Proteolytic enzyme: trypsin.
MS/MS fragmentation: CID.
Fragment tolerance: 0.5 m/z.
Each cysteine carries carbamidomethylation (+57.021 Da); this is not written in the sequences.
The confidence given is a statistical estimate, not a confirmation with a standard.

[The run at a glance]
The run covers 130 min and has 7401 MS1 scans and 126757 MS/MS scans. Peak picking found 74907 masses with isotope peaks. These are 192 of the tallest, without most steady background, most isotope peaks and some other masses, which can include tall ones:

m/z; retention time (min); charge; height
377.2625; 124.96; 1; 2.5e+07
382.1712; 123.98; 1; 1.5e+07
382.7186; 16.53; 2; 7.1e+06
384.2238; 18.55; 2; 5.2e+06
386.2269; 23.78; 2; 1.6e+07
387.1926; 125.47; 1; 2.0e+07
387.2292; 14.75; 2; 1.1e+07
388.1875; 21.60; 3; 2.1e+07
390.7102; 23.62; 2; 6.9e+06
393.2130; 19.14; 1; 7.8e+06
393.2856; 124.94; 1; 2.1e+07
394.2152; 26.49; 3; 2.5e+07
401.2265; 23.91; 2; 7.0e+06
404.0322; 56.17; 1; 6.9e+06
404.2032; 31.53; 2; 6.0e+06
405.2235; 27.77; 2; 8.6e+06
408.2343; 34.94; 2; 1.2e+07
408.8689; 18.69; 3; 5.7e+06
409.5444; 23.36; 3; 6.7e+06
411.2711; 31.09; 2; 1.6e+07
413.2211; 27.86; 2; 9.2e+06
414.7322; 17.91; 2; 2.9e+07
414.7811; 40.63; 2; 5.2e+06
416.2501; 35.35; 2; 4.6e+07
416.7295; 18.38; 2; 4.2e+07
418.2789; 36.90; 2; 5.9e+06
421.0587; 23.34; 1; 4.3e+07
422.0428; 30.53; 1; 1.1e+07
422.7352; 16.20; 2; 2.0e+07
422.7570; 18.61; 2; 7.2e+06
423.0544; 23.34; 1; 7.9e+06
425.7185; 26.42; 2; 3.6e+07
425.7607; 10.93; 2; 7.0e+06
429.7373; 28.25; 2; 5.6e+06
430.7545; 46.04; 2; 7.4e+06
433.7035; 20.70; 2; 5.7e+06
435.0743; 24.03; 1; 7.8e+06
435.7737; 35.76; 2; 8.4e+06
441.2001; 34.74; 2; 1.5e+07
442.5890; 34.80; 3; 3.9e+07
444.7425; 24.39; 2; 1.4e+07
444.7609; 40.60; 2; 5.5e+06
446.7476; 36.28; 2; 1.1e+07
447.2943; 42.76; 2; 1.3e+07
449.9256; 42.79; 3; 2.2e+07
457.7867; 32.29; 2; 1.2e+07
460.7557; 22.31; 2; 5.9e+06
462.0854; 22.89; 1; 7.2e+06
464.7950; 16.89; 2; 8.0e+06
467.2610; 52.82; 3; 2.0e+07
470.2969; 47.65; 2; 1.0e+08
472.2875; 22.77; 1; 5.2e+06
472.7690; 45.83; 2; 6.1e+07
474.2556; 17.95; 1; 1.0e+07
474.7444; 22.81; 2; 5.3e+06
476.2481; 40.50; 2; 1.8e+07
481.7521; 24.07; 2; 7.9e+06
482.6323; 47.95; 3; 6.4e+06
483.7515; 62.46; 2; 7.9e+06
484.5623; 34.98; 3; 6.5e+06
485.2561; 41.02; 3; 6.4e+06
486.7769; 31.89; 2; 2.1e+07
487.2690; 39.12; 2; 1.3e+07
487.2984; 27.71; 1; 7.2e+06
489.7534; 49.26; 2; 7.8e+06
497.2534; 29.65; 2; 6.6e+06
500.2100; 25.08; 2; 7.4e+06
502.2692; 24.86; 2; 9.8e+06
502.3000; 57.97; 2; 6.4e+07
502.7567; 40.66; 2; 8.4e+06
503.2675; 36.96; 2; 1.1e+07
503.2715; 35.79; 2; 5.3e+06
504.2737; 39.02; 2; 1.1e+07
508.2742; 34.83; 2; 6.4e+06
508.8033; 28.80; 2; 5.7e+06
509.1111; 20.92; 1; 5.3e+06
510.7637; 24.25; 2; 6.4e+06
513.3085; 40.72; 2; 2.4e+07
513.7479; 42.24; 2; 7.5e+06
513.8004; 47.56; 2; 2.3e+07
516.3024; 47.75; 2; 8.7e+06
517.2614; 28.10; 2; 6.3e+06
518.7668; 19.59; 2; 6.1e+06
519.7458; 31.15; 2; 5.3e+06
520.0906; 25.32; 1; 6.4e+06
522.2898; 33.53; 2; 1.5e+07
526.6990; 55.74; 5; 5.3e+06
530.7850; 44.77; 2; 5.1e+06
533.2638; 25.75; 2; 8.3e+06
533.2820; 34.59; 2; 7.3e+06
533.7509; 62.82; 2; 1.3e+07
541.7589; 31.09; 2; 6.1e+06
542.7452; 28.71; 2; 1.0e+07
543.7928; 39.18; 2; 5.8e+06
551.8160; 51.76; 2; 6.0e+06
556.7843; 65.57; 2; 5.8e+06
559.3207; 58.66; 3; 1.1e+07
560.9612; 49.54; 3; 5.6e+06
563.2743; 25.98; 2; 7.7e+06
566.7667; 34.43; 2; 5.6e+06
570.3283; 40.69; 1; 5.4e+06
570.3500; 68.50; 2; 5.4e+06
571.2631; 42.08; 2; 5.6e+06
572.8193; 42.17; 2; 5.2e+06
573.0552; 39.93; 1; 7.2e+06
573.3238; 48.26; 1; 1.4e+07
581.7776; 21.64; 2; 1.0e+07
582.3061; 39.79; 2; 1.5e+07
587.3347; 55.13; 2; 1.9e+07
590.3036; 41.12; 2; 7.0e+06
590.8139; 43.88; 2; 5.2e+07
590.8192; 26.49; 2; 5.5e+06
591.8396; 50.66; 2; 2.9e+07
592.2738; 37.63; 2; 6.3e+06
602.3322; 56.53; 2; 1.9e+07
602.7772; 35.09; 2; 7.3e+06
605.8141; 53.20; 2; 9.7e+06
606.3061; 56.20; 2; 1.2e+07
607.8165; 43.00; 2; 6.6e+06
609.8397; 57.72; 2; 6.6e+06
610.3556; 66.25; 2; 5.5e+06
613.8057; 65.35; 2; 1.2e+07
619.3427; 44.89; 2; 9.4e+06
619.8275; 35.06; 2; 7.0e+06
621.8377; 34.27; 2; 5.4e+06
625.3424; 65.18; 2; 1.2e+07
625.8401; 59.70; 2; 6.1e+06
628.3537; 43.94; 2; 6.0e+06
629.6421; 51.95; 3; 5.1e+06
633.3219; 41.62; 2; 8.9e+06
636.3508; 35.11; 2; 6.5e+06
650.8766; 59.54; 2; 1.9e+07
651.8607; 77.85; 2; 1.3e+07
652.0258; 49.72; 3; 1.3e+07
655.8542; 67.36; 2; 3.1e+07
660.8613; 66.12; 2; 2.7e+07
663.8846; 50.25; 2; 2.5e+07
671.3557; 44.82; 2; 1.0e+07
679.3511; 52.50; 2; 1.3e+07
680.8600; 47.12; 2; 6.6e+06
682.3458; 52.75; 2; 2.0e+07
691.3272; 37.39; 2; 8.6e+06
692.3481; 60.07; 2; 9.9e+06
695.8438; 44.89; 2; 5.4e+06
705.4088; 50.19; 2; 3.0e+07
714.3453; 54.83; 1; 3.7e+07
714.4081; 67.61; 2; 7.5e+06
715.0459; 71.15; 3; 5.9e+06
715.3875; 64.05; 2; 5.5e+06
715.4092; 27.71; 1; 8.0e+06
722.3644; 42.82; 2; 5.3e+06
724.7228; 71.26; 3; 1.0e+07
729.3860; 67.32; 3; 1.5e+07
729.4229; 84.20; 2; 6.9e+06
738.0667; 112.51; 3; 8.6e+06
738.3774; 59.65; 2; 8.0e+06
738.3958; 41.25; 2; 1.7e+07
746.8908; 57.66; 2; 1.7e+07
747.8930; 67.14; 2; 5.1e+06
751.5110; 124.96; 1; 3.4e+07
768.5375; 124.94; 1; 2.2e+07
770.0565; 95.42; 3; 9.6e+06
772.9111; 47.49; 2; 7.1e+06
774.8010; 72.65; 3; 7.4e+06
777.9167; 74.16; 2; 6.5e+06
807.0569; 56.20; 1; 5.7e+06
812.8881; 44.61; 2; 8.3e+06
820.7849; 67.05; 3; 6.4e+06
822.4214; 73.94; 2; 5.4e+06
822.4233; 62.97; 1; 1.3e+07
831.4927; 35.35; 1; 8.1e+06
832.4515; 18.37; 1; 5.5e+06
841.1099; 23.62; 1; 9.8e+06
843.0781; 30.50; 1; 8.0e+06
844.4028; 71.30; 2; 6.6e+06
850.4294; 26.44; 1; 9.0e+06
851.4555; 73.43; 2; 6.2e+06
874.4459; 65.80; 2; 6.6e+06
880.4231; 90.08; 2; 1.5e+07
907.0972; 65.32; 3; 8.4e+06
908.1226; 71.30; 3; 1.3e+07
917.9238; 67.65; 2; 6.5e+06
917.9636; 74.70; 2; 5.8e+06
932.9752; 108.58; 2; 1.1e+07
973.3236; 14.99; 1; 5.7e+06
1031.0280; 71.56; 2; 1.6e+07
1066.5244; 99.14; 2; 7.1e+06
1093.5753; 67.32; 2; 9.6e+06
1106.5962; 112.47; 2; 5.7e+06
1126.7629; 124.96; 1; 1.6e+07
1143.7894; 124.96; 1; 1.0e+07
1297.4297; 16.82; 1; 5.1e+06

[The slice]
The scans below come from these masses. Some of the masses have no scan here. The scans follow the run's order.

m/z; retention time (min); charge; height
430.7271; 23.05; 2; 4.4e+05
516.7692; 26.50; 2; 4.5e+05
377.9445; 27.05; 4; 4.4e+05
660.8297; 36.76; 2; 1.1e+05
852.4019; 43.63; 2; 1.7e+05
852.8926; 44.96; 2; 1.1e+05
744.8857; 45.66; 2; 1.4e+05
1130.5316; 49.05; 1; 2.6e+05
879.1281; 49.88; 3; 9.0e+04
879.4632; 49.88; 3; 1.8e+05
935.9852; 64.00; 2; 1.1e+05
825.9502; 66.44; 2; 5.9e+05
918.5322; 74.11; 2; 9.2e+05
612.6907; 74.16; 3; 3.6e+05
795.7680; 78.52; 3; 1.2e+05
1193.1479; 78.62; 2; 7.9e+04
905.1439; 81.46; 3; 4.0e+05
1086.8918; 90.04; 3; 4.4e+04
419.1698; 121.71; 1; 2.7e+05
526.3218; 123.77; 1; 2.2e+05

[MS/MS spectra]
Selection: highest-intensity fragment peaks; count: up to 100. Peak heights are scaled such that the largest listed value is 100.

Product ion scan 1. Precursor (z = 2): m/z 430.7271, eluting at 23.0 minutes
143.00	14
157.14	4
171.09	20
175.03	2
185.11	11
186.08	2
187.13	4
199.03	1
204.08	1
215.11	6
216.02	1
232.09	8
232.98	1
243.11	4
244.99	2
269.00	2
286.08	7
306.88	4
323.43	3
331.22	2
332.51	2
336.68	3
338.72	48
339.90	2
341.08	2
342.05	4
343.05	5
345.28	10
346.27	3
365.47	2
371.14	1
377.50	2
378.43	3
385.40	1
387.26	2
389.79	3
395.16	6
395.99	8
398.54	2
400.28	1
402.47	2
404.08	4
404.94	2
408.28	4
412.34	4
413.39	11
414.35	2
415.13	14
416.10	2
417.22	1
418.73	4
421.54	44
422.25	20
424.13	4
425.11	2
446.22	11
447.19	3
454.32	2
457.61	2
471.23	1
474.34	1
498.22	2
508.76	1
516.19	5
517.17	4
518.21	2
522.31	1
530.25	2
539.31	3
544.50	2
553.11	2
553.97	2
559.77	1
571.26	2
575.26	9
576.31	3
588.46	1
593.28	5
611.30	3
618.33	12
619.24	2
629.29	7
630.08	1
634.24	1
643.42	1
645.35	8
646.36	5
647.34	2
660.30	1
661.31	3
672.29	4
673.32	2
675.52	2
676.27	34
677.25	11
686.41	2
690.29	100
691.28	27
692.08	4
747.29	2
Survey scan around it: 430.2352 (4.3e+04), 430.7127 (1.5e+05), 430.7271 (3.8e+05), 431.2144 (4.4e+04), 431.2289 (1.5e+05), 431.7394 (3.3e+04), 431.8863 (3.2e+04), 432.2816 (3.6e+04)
Ion assignments: y6 at 690.29 | parent-H2O++ at 421.54 | y6 iso1 at 691.28 | b2 at 171.09 | a2 at 143.00 | b4 at 415.13 | y4 at 446.22 | y3 at 345.28 | y5 at 575.26 | y2 at 232.09 | b3 at 286.08 | b6 at 629.29 | b5 at 516.19 | y6-H2O at 672.29 | b6-H2O at 611.30 | y4 iso1 at 447.19 | y5 iso1 at 576.31 | b4 iso1 at 416.10 | y6-H2O iso1 at 673.32
Hits:
  AVDETLGR (0.99)

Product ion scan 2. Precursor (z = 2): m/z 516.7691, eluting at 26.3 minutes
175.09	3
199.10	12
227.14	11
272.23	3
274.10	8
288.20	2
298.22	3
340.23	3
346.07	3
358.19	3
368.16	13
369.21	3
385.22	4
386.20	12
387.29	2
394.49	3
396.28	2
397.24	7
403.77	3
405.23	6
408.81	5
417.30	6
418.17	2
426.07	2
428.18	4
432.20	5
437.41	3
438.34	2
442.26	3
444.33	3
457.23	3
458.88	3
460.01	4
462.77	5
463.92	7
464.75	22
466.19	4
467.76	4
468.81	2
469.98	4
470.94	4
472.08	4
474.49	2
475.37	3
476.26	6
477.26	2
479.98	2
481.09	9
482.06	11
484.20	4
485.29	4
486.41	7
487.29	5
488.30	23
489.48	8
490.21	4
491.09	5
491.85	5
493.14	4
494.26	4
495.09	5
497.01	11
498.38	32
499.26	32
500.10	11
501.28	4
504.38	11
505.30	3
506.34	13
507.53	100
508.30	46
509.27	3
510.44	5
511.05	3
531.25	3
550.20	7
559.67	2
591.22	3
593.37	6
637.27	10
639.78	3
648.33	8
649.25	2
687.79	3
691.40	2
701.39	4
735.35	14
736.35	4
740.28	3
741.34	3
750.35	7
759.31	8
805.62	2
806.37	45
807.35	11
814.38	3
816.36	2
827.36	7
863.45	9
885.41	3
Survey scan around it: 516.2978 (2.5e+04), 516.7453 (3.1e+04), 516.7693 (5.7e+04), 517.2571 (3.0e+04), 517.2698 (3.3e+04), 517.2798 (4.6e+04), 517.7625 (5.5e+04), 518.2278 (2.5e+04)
Ion assignments: parent-H2O++ at 507.53 | y8 at 806.37 | y7 at 735.35 | y7++ at 368.16 | a2 at 199.10 | y8 iso1 at 807.35 | y4 at 504.38 | b2 at 227.14 | y6 at 648.33 | b8 at 759.31 | y2 at 274.10 | b4 at 385.22 | y7 iso1 at 736.35 | y4 iso1 at 505.30 | b3 at 298.22 | y1 at 175.09 | b8-H2O at 741.34 | b5 at 442.26 | y6 iso1 at 649.25
Hits:
  LLASGSDDVR (0.99)

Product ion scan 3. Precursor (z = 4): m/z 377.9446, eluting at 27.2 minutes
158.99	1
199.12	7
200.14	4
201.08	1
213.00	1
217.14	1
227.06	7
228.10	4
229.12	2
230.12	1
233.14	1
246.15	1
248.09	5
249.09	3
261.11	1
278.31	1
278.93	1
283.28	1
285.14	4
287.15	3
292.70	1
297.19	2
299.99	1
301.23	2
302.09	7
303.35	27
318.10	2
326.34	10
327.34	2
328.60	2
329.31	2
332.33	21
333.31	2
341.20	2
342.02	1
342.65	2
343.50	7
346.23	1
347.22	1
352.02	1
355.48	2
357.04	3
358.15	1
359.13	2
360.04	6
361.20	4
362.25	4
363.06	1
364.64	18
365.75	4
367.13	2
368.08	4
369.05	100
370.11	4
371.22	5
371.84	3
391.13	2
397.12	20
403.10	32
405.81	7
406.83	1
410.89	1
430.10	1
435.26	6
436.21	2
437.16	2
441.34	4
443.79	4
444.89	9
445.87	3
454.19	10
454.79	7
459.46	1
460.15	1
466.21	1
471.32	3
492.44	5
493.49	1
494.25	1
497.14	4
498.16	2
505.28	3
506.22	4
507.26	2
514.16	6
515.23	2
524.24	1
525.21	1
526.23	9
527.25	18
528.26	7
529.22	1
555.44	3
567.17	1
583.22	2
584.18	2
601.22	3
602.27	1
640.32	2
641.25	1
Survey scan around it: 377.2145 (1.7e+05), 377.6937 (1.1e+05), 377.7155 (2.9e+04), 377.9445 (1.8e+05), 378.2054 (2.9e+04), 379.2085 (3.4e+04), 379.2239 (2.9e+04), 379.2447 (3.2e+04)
Ion assignments: y11+++ at 403.10 | y8+++ at 303.35 | y9+++ at 332.33 | y10-H2O+++ at 364.64 | y8++ at 454.19 | y9-H2O+++ at 326.34 | b2 at 302.09 | b4 at 514.16 | b5 at 601.22 | b4 iso1 at 515.23 | b5 iso1 at 602.27
Hits:
  WDPDSPSTKPHLK at M+1 (0.99)

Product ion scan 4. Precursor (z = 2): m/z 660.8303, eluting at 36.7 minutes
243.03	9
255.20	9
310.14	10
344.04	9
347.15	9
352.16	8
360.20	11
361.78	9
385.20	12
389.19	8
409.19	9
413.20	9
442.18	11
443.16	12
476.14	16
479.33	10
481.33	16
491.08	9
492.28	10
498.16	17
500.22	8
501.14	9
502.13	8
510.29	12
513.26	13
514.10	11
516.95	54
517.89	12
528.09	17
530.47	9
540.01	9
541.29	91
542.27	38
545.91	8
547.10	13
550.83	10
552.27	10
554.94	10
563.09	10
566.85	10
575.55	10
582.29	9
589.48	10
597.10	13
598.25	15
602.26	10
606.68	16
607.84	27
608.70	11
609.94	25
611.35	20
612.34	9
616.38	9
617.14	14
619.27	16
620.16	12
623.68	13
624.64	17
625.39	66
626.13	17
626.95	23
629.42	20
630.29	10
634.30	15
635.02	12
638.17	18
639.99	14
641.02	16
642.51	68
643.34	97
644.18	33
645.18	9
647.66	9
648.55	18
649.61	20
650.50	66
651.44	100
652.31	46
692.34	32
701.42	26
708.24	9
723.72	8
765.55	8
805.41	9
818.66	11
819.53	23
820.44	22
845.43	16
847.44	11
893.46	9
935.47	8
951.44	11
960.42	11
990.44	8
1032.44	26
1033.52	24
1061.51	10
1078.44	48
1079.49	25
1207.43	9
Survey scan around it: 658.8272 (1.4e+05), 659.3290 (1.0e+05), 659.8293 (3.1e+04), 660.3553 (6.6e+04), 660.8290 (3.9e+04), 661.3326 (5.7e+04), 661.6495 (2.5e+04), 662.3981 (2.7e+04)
Ion assignments: parent-H2O++ at 651.44 | y10 at 1078.44 | y6 at 692.34 | y10 iso1 at 1079.49 | b6 at 629.42 | b6-H2O at 611.35 | b5-H2O at 498.16 | b8 at 845.43 | y4 at 476.14 | b10 or y10-NH3 at 1061.51 | b6 iso1 at 630.29 | y7 at 805.41 | b6-H2O iso1 at 612.34 | y11 at 1207.43 | b2 at 243.03 | y10++ at 540.01 | y3 at 389.19
Hits:
  IEGSEISESEIK (0.70)
  none of these (0.30)

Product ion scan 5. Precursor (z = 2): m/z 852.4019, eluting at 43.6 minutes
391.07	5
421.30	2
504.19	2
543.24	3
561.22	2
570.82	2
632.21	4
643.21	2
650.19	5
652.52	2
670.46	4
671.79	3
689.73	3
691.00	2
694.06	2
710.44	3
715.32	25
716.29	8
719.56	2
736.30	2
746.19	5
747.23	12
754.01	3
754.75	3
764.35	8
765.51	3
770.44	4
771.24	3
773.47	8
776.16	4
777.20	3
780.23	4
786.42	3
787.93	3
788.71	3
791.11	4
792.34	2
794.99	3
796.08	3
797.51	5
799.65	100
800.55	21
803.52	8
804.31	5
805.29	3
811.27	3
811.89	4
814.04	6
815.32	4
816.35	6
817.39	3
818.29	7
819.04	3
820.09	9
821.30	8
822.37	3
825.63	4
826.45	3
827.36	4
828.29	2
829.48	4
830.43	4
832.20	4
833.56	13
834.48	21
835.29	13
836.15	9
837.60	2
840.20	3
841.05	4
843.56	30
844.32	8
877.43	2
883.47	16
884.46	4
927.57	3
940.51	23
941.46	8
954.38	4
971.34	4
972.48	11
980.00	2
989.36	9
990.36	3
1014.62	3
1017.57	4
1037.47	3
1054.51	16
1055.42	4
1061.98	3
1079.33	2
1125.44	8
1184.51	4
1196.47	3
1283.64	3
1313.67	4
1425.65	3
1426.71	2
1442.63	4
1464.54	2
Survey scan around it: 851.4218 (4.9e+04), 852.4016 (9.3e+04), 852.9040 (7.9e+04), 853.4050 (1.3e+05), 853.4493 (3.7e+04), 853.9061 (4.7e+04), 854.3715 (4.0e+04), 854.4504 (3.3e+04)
Ion assignments: y16-H2O++ at 799.65 | parent-H2O++ at 843.56 | y6 at 715.32 | y9 at 940.51 | y10 at 1054.51 | y8 at 883.47 | b8-NH3 at 747.23 | b11-NH3 at 972.48 | b11 at 989.36 | y15++ at 773.47 | y6 iso1 at 716.29 | y11 at 1125.44 | y9 iso1 at 941.46 | b7 at 650.19 | b8-H2O at 746.19 | b15 at 1442.63 | y10 iso1 at 1055.42 | b14 at 1313.67 | b11-H2O at 971.34 | b7-H2O at 632.21 | y8 iso1 at 884.46 | y7 at 786.42 | y13 at 1283.64 | b11 iso1 at 990.36 | b15-NH3 at 1425.65 | y10-NH3 at 1037.47 | a8 at 736.30 | y4 at 504.19 | b15-NH3 iso1 at 1426.71 | b6-H2O at 561.22
Hits:
  SAFDSAANGPAPNIESR (0.99)

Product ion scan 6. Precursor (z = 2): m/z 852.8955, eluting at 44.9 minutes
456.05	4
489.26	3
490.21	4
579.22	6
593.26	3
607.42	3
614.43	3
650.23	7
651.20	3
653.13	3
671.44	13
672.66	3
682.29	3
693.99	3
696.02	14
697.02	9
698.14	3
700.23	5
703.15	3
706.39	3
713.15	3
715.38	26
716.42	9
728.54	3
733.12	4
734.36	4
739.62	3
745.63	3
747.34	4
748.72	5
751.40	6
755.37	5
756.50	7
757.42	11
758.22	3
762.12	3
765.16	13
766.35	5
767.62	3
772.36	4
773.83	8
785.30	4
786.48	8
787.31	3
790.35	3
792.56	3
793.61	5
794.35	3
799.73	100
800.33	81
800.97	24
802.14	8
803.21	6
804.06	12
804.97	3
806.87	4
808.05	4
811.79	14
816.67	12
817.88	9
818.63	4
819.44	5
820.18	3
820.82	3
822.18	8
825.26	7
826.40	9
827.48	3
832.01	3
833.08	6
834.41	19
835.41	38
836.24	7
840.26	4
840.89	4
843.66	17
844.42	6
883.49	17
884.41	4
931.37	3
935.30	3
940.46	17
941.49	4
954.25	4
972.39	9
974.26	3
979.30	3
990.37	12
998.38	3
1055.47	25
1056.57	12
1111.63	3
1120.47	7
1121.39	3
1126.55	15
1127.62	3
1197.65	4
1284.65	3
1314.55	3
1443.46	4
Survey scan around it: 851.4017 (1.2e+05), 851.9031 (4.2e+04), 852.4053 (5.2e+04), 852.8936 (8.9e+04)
Compared with scan 5, this peptide measures about 0.99 Da heavier. Recurring here: scan 5's b7, y6, y7, y8, y9 and y15++.
Ion assignments: y16-H2O++ at 800.33 | y6 at 715.38 | y10 at 1055.47 | y8 at 883.49 | y9 at 940.46 | y11 at 1126.55 | b8 or y15-H2O++ at 765.16 | b11 at 990.37 | y10 iso1 at 1056.57 | b11-H2O at 972.39 | y6 iso1 at 716.42 | b9 at 822.18 | y7 at 786.48 | y15++ at 773.83 | b7 at 650.23 | b6 at 579.22 | b8-H2O at 747.34 | y12 at 1197.65 | b5-H2O at 490.21 | y9 iso1 at 941.49 | y8 iso1 at 884.41 | a9 at 794.35 | y7 iso1 at 787.31 | b14 at 1314.55 | y13 at 1284.65 | y11 iso1 at 1127.62 | b7 iso1 at 651.20
Hits:
  SAFDSAAN[+0.9840]GPAPNIESR (0.99)

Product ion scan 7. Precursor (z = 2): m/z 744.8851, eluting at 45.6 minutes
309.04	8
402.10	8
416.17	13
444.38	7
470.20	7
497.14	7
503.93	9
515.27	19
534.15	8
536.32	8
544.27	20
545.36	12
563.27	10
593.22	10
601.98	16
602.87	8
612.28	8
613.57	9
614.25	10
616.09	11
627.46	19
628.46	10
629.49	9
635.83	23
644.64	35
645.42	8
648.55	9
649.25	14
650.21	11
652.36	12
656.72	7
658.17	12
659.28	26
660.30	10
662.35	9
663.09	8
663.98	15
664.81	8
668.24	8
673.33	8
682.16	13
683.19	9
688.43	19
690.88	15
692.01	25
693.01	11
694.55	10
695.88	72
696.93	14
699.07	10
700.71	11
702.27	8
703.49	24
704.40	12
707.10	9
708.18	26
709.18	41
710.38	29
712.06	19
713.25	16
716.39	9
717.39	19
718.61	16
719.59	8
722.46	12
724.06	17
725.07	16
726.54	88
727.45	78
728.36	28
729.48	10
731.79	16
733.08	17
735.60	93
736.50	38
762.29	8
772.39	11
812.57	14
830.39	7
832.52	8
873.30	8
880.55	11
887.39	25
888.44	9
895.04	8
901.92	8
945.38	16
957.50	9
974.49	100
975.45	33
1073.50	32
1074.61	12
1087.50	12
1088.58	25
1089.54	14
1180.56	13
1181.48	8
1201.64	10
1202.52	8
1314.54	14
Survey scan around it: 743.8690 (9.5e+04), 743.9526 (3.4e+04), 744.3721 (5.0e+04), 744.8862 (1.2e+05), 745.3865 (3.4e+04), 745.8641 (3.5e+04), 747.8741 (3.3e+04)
Ion assignments: y8 at 974.49 | parent-H2O++ at 735.60 | y11++ at 644.64 | y8 iso1 at 975.45 | y9 at 1073.50 | y5 at 659.28 | y7 at 887.39 | y4 at 544.27 | y12++ at 688.43 | b7 at 717.39 | b5 at 515.27 | b9 at 945.38 | b12 at 1314.54 | b4 or y3 at 416.17 | y9 iso1 at 1074.61 | y6 at 772.39 | y10 or b11 at 1201.64 | y5 iso1 at 660.30 | y7 iso1 at 888.44 | b8 at 830.39 | y7++ at 444.38 | b5-H2O at 497.14
Hits:
  ISSQVSDLDQQLR (0.99)

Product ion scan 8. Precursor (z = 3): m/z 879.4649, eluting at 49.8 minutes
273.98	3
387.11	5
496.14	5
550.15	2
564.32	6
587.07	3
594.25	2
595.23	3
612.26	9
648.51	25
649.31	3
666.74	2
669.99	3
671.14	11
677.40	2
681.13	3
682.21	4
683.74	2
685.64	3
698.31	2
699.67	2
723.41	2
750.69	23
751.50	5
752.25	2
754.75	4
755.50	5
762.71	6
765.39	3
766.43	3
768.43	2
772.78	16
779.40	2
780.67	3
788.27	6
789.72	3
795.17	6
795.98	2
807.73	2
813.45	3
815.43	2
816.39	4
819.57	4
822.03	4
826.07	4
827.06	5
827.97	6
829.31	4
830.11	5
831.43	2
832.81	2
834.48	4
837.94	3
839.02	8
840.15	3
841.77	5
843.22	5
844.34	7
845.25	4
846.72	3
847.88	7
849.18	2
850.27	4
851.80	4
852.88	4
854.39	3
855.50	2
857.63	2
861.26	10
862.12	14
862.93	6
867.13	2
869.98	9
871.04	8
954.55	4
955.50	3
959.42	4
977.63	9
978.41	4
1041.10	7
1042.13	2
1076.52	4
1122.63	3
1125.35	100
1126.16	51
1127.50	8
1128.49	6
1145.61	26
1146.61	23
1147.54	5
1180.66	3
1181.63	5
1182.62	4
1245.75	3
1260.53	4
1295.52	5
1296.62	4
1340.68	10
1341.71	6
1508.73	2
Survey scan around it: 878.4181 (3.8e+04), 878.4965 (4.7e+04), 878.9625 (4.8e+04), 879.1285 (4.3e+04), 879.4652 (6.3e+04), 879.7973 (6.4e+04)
Ion assignments: y22++ at 1125.35 | y12++ at 648.51 | y22+++ at 750.69 | y7 at 862.12 | b14++ at 671.14 | b9-H2O at 861.26 | b14 at 1340.68 | y17-H2O++ at 869.98 | b13-H2O++ at 612.26 | y20++ at 1041.10 | y7 iso1 at 862.93 | b14 iso1 at 1341.71 | y12 at 1295.52 | b4 at 387.11 | y12 iso1 at 1296.62 | y21++ at 1076.52 | b3 at 273.98 | b16 at 1508.73 | b8 at 723.41
Hits:
  SADIPAPARPAPPVPAPAPEEETLNK at M+1 (0.90)

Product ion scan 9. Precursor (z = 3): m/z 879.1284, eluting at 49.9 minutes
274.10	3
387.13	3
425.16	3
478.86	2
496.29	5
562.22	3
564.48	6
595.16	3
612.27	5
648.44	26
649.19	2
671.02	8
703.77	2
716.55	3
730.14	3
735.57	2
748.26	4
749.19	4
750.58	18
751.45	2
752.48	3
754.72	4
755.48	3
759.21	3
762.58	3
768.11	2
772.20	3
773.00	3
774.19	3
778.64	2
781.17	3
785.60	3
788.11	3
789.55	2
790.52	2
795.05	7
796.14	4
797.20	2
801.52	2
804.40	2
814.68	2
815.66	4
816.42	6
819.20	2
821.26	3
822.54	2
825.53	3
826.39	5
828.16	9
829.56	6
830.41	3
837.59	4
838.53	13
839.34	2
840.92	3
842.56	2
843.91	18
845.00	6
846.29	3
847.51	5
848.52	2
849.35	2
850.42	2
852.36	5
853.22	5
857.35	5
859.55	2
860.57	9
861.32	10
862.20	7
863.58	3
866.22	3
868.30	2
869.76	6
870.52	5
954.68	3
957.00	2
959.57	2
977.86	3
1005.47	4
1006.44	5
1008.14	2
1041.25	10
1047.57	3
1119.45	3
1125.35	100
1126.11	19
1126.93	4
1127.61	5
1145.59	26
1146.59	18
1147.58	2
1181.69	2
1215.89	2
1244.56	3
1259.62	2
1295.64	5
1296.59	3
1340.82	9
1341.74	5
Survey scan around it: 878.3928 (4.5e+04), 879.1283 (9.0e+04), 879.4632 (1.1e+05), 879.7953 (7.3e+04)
Ion assignments: y22++ at 1125.35 | y12++ at 648.44 | y22+++ at 750.58 | y20++ at 1041.25 | b9-H2O at 861.32 | b14 at 1340.82 | b14++ at 671.02 | b9-H2O iso1 at 862.20 | b14 iso1 at 1341.74 | y12 at 1295.64 | b11 at 1047.57 | b4 at 387.13 | y12 iso1 at 1296.59 | b3 at 274.10
Hits:
  SADIPAPARPAPPVPAPAPEEETLNK (0.90)

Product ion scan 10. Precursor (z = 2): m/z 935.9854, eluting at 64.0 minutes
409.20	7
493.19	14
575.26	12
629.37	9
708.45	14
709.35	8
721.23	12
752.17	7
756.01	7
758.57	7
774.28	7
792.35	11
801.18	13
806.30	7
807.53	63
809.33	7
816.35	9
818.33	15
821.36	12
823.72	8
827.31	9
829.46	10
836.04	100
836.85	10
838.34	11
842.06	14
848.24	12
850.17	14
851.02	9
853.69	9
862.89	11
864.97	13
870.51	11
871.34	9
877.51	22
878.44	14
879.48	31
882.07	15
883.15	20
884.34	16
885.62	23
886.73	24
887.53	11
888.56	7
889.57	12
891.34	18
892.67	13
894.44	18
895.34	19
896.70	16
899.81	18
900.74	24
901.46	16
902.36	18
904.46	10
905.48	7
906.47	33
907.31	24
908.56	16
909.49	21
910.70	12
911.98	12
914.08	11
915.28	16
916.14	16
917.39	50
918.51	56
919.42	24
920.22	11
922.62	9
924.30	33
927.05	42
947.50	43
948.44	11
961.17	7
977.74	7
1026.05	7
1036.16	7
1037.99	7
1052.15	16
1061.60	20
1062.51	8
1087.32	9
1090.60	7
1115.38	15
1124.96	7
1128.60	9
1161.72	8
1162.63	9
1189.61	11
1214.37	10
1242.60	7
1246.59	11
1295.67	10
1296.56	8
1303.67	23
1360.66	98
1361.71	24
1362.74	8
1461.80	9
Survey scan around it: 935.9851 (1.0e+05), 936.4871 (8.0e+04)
Ion assignments: y18++ at 836.04 | y14 at 1360.66 | y17++ at 807.53 | y8 at 947.50 | parent-H2O++ at 927.05 | b12-H2O at 906.47 | b12 at 924.30 | y19++ at 879.48 | b12-H2O iso1 at 907.31 | y14 iso1 at 1361.71 | y13 at 1303.67 | y9 at 1061.60 | b6-H2O at 493.19 | y8 iso1 at 948.44 | b11-H2O at 792.35 | y11 at 1189.61 | y12 at 1246.59 | y9 iso1 at 1062.51 | b14-H2O at 1090.60
Hits:
  LSGPGVGGGGANPSFQDLLK (0.99)

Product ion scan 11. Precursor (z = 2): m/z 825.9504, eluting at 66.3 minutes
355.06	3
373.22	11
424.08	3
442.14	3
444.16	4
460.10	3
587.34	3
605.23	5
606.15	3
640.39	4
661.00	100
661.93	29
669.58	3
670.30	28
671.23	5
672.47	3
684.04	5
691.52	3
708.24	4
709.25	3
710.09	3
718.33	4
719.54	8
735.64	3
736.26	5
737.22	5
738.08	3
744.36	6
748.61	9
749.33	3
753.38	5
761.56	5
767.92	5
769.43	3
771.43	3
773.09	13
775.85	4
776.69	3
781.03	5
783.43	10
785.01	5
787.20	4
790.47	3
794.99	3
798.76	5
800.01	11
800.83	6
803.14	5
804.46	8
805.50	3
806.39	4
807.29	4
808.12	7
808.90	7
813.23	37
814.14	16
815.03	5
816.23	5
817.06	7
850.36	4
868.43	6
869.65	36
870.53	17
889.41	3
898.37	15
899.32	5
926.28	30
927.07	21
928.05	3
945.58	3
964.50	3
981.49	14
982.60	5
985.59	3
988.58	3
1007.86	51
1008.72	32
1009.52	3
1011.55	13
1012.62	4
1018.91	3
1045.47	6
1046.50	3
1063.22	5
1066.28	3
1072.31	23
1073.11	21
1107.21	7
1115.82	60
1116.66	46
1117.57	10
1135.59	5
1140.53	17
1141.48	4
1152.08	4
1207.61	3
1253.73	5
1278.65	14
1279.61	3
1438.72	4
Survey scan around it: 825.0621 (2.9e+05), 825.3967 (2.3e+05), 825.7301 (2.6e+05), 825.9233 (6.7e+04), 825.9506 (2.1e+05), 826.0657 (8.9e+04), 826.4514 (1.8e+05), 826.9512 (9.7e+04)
Ion assignments: y6 at 670.30 | y10 at 1140.53 | y8 at 898.37 | b9 at 981.49 | b12 at 1278.65 | y9 at 1011.55 | y3 at 373.22 | y7 at 783.43 | b8 at 868.43 | y6 iso1 at 671.23 | b9 iso1 at 982.60 | y8 iso1 at 899.32 | b7 at 753.38 | y10 iso1 at 1141.48 | b6 at 640.39 | y4 at 444.16 | b8-H2O at 850.36 | y9 iso1 at 1012.62 | y13 at 1438.72 | b11 at 1207.61 | b9-NH3 at 964.50 | b12 iso1 at 1279.61
Hits:
  VLGQLELDLPEAPEK (0.90)

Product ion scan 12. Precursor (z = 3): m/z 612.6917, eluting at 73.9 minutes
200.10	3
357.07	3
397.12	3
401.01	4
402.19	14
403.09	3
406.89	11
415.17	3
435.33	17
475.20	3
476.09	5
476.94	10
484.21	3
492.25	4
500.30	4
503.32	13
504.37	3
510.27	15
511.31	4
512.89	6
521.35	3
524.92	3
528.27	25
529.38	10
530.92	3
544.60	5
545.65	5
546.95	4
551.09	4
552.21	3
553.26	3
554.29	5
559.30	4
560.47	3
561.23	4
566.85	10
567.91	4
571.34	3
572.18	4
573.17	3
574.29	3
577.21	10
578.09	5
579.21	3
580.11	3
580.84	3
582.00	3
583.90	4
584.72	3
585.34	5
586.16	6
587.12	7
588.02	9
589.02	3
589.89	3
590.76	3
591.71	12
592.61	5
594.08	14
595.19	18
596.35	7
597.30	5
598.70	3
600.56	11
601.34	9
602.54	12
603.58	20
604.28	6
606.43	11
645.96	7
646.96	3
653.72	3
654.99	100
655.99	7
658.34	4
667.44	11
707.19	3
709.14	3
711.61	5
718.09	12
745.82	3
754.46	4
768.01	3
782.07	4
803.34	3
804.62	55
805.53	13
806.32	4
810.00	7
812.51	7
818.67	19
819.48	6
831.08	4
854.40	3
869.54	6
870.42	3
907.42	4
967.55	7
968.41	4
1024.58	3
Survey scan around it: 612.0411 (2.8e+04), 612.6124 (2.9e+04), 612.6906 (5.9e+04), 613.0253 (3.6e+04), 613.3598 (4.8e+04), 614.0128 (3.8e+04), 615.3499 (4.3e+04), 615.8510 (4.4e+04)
Ion assignments: y14++ at 654.99 | b5 at 528.27 | y17++ at 818.67 | y9++ at 435.33 | b5-H2O at 510.27 | y4 at 402.19 | y5 at 503.32 | y6 at 602.54 | b15++ at 718.09 | y8++ at 406.89 | y13++ at 606.43 | b14++ at 667.44 | b5 iso1 at 529.38 | y8 at 812.51 | b10 at 967.55 | y9 at 869.54 | b5-H2O iso1 at 511.31 | b10 iso1 at 968.41 | y4 iso1 at 403.09 | b11 at 1024.58 | y9 iso1 at 870.42 | b9 at 854.40 | y5 iso1 at 504.37 | b4 at 415.17
Hits:
  TVTLIPGDGIGPLVTGAVR (0.99)

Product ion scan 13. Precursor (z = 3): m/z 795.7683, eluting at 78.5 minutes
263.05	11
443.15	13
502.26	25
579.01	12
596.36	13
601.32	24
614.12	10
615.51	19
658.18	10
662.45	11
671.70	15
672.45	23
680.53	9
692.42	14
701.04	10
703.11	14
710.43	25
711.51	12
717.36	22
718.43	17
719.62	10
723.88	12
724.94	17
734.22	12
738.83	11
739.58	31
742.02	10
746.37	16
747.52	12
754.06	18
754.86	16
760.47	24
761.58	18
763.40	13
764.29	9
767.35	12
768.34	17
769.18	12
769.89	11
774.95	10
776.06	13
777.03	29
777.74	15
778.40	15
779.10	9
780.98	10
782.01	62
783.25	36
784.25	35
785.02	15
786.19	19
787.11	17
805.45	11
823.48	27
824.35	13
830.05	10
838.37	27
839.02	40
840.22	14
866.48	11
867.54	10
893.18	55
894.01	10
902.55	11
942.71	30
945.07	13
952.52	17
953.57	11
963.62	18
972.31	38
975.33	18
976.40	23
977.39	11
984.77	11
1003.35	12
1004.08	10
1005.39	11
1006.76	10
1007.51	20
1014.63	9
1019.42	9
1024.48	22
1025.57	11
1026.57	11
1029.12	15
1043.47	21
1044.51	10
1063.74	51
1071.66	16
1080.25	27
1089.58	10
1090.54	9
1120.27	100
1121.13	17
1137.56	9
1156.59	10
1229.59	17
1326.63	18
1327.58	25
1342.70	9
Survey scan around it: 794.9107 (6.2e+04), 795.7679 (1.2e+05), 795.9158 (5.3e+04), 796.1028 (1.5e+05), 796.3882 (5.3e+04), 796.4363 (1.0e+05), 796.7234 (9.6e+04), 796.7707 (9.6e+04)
Ion assignments: b21++ at 1120.27 | y14++ at 782.01 | b17++ at 893.18 | b20++ at 1063.74 | y18++ at 972.31 | b18++ at 942.71 | y20++ at 1080.25 | b8 at 823.48 | y15++ at 838.37 | y4 at 502.26 | b7 at 710.43 | y5 at 601.32 | y6 at 672.45 | y13++ at 717.36 | y9 at 1043.47 | b12++ at 615.51 | b12 at 1229.59 | b9 at 952.52 | b4 at 443.15 | b8 iso1 at 824.35 | b7 iso1 at 711.51 | b9 iso1 at 953.57 | b8-H2O at 805.45 | y9 iso1 at 1044.51 | y10 at 1156.59 | b13 at 1342.70
Hits:
  IIDTPGLIEGGYINEQAVEIIK (0.90)

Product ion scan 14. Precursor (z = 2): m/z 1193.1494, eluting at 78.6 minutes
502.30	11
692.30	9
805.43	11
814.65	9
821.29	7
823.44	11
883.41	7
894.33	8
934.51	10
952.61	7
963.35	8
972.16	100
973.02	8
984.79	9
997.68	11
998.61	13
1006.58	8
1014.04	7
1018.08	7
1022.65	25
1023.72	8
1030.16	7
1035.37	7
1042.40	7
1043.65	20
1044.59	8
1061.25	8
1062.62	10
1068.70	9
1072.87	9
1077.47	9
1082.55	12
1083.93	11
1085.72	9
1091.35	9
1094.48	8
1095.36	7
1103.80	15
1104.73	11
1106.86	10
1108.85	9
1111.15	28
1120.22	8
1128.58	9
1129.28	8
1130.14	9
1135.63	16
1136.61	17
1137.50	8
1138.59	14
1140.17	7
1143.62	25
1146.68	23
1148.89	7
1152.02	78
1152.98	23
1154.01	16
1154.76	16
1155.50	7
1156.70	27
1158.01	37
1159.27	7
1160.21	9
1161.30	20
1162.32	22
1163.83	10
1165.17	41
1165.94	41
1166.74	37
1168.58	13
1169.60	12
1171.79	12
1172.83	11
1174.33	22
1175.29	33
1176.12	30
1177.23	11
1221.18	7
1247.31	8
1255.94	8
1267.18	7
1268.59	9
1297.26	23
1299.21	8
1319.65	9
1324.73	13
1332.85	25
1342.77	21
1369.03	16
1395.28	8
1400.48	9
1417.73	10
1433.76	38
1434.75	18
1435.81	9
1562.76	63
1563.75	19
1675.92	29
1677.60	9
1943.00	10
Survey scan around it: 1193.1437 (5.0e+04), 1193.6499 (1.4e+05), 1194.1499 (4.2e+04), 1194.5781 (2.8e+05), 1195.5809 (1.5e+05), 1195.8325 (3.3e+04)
The same neutral mass as scan 13, at another charge and at about the same time. The peaks in common include scan 13's b8, b9, b13, y4, y9, y10 and y18++.
Ion assignments: y18++ at 972.16 | y14 at 1562.76 | y13 at 1433.76 | y15 at 1675.92 | y10 at 1156.70 | y19++ at 1022.65 | b13 at 1342.77 | y9 at 1043.65 | y14 iso1 at 1563.75 | y13 iso1 at 1434.75 | y21++ at 1136.61 | b13-H2O at 1324.73 | y4 at 502.30 | b8 at 823.44 | b8-H2O at 805.43 | y18 at 1943.00 | b9-H2O at 934.51 | y11 at 1319.65 | y9 iso1 at 1044.59 | b9 at 952.61
Hits:
  IIDTPGLIEGGYINEQAVEIIK (0.90)

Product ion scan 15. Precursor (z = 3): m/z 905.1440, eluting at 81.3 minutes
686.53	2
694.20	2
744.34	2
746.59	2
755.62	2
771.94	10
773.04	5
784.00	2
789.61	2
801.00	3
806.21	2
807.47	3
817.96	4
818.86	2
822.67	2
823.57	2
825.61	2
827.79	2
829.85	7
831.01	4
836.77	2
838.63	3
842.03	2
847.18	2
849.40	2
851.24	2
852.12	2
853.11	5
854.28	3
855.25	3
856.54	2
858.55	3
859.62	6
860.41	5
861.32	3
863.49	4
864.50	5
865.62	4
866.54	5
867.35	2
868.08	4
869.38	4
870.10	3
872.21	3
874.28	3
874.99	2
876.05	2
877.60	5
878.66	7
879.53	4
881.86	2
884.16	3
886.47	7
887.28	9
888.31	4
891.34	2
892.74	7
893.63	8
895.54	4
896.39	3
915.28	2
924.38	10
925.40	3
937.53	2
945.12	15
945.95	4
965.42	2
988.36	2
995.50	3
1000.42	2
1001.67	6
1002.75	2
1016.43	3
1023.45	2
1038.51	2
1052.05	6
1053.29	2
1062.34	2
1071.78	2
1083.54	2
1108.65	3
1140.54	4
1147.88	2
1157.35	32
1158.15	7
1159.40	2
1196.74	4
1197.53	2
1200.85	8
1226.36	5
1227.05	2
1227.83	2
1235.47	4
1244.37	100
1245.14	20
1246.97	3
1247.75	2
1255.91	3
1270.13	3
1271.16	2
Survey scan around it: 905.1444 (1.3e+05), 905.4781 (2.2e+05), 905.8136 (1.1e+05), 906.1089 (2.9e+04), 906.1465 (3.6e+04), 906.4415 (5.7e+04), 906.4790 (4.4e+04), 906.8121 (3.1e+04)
Ion assignments: y23++ at 1244.37 | y21++ at 1157.35 | y17++ at 945.12 | y21+++ at 771.94 | y8 at 924.38 | y22++ at 1200.85 | y8 iso1 at 925.40 | y9 at 1023.45
Hits:
  IISSPLTLASWGDVIHVPSYESVSR (0.99)

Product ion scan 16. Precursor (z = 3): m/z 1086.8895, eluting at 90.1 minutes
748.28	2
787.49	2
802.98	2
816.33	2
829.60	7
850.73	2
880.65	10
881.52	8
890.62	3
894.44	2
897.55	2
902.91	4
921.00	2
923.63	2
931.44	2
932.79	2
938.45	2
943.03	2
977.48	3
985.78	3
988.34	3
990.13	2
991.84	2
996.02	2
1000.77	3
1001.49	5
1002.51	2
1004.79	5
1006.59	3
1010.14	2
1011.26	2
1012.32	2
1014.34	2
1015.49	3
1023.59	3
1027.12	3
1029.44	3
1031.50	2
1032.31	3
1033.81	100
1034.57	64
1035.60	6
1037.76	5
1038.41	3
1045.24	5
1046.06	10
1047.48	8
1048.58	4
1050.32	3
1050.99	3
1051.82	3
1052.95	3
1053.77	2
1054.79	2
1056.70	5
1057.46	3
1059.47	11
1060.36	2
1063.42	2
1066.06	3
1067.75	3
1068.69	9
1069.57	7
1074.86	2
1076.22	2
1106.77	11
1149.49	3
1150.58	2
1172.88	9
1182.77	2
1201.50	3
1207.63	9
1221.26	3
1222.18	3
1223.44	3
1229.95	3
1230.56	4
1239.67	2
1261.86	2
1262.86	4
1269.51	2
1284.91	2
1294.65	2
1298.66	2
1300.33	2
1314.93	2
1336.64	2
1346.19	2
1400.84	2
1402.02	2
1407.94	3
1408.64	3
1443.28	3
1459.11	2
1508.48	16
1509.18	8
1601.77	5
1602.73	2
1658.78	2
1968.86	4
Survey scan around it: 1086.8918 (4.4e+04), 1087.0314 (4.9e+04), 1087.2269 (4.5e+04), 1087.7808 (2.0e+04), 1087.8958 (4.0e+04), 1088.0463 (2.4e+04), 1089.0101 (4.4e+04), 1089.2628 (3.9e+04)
Ion assignments: b30++ at 1508.48 | y22++ at 1106.77 | b24++ at 1207.63 | b10 at 1047.48 | b15 at 1601.77 | y18++ at 902.91 | b10 iso1 at 1048.58 | y11 at 1149.49 | b10-H2O at 1029.44 | y11 iso1 at 1150.58 | b15 iso1 at 1602.73
Hits:
  TLNEGGFQSIPNPVFPGGAIIGCSAGFLNVPK (0.40)
  none of these (0.60)

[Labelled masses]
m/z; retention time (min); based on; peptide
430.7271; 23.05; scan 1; AVDETLGR
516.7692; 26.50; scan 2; LLASGSDDVR
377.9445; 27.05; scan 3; WDPDSPSTKPHLK at M+1
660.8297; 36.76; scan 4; IEGSEISESEIK (uncertain)
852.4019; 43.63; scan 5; SAFDSAANGPAPNIESR
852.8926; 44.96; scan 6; SAFDSAAN[+0.9840]GPAPNIESR
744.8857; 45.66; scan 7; ISSQVSDLDQQLR
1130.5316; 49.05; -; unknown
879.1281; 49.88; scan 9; SADIPAPARPAPPVPAPAPEEETLNK
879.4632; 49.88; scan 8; SADIPAPARPAPPVPAPAPEEETLNK at M+1
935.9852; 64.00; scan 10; LSGPGVGGGGANPSFQDLLK
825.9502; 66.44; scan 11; VLGQLELDLPEAPEK
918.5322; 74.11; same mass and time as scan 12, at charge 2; TVTLIPGDGIGPLVTGAVR
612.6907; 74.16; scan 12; TVTLIPGDGIGPLVTGAVR
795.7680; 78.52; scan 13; IIDTPGLIEGGYINEQAVEIIK
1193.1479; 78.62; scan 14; IIDTPGLIEGGYINEQAVEIIK
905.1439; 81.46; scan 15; IISSPLTLASWGDVIHVPSYESVSR
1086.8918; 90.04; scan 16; TLNEGGFQSIPNPVFPGGAIIGCSAGFLNVPK (only a guess)
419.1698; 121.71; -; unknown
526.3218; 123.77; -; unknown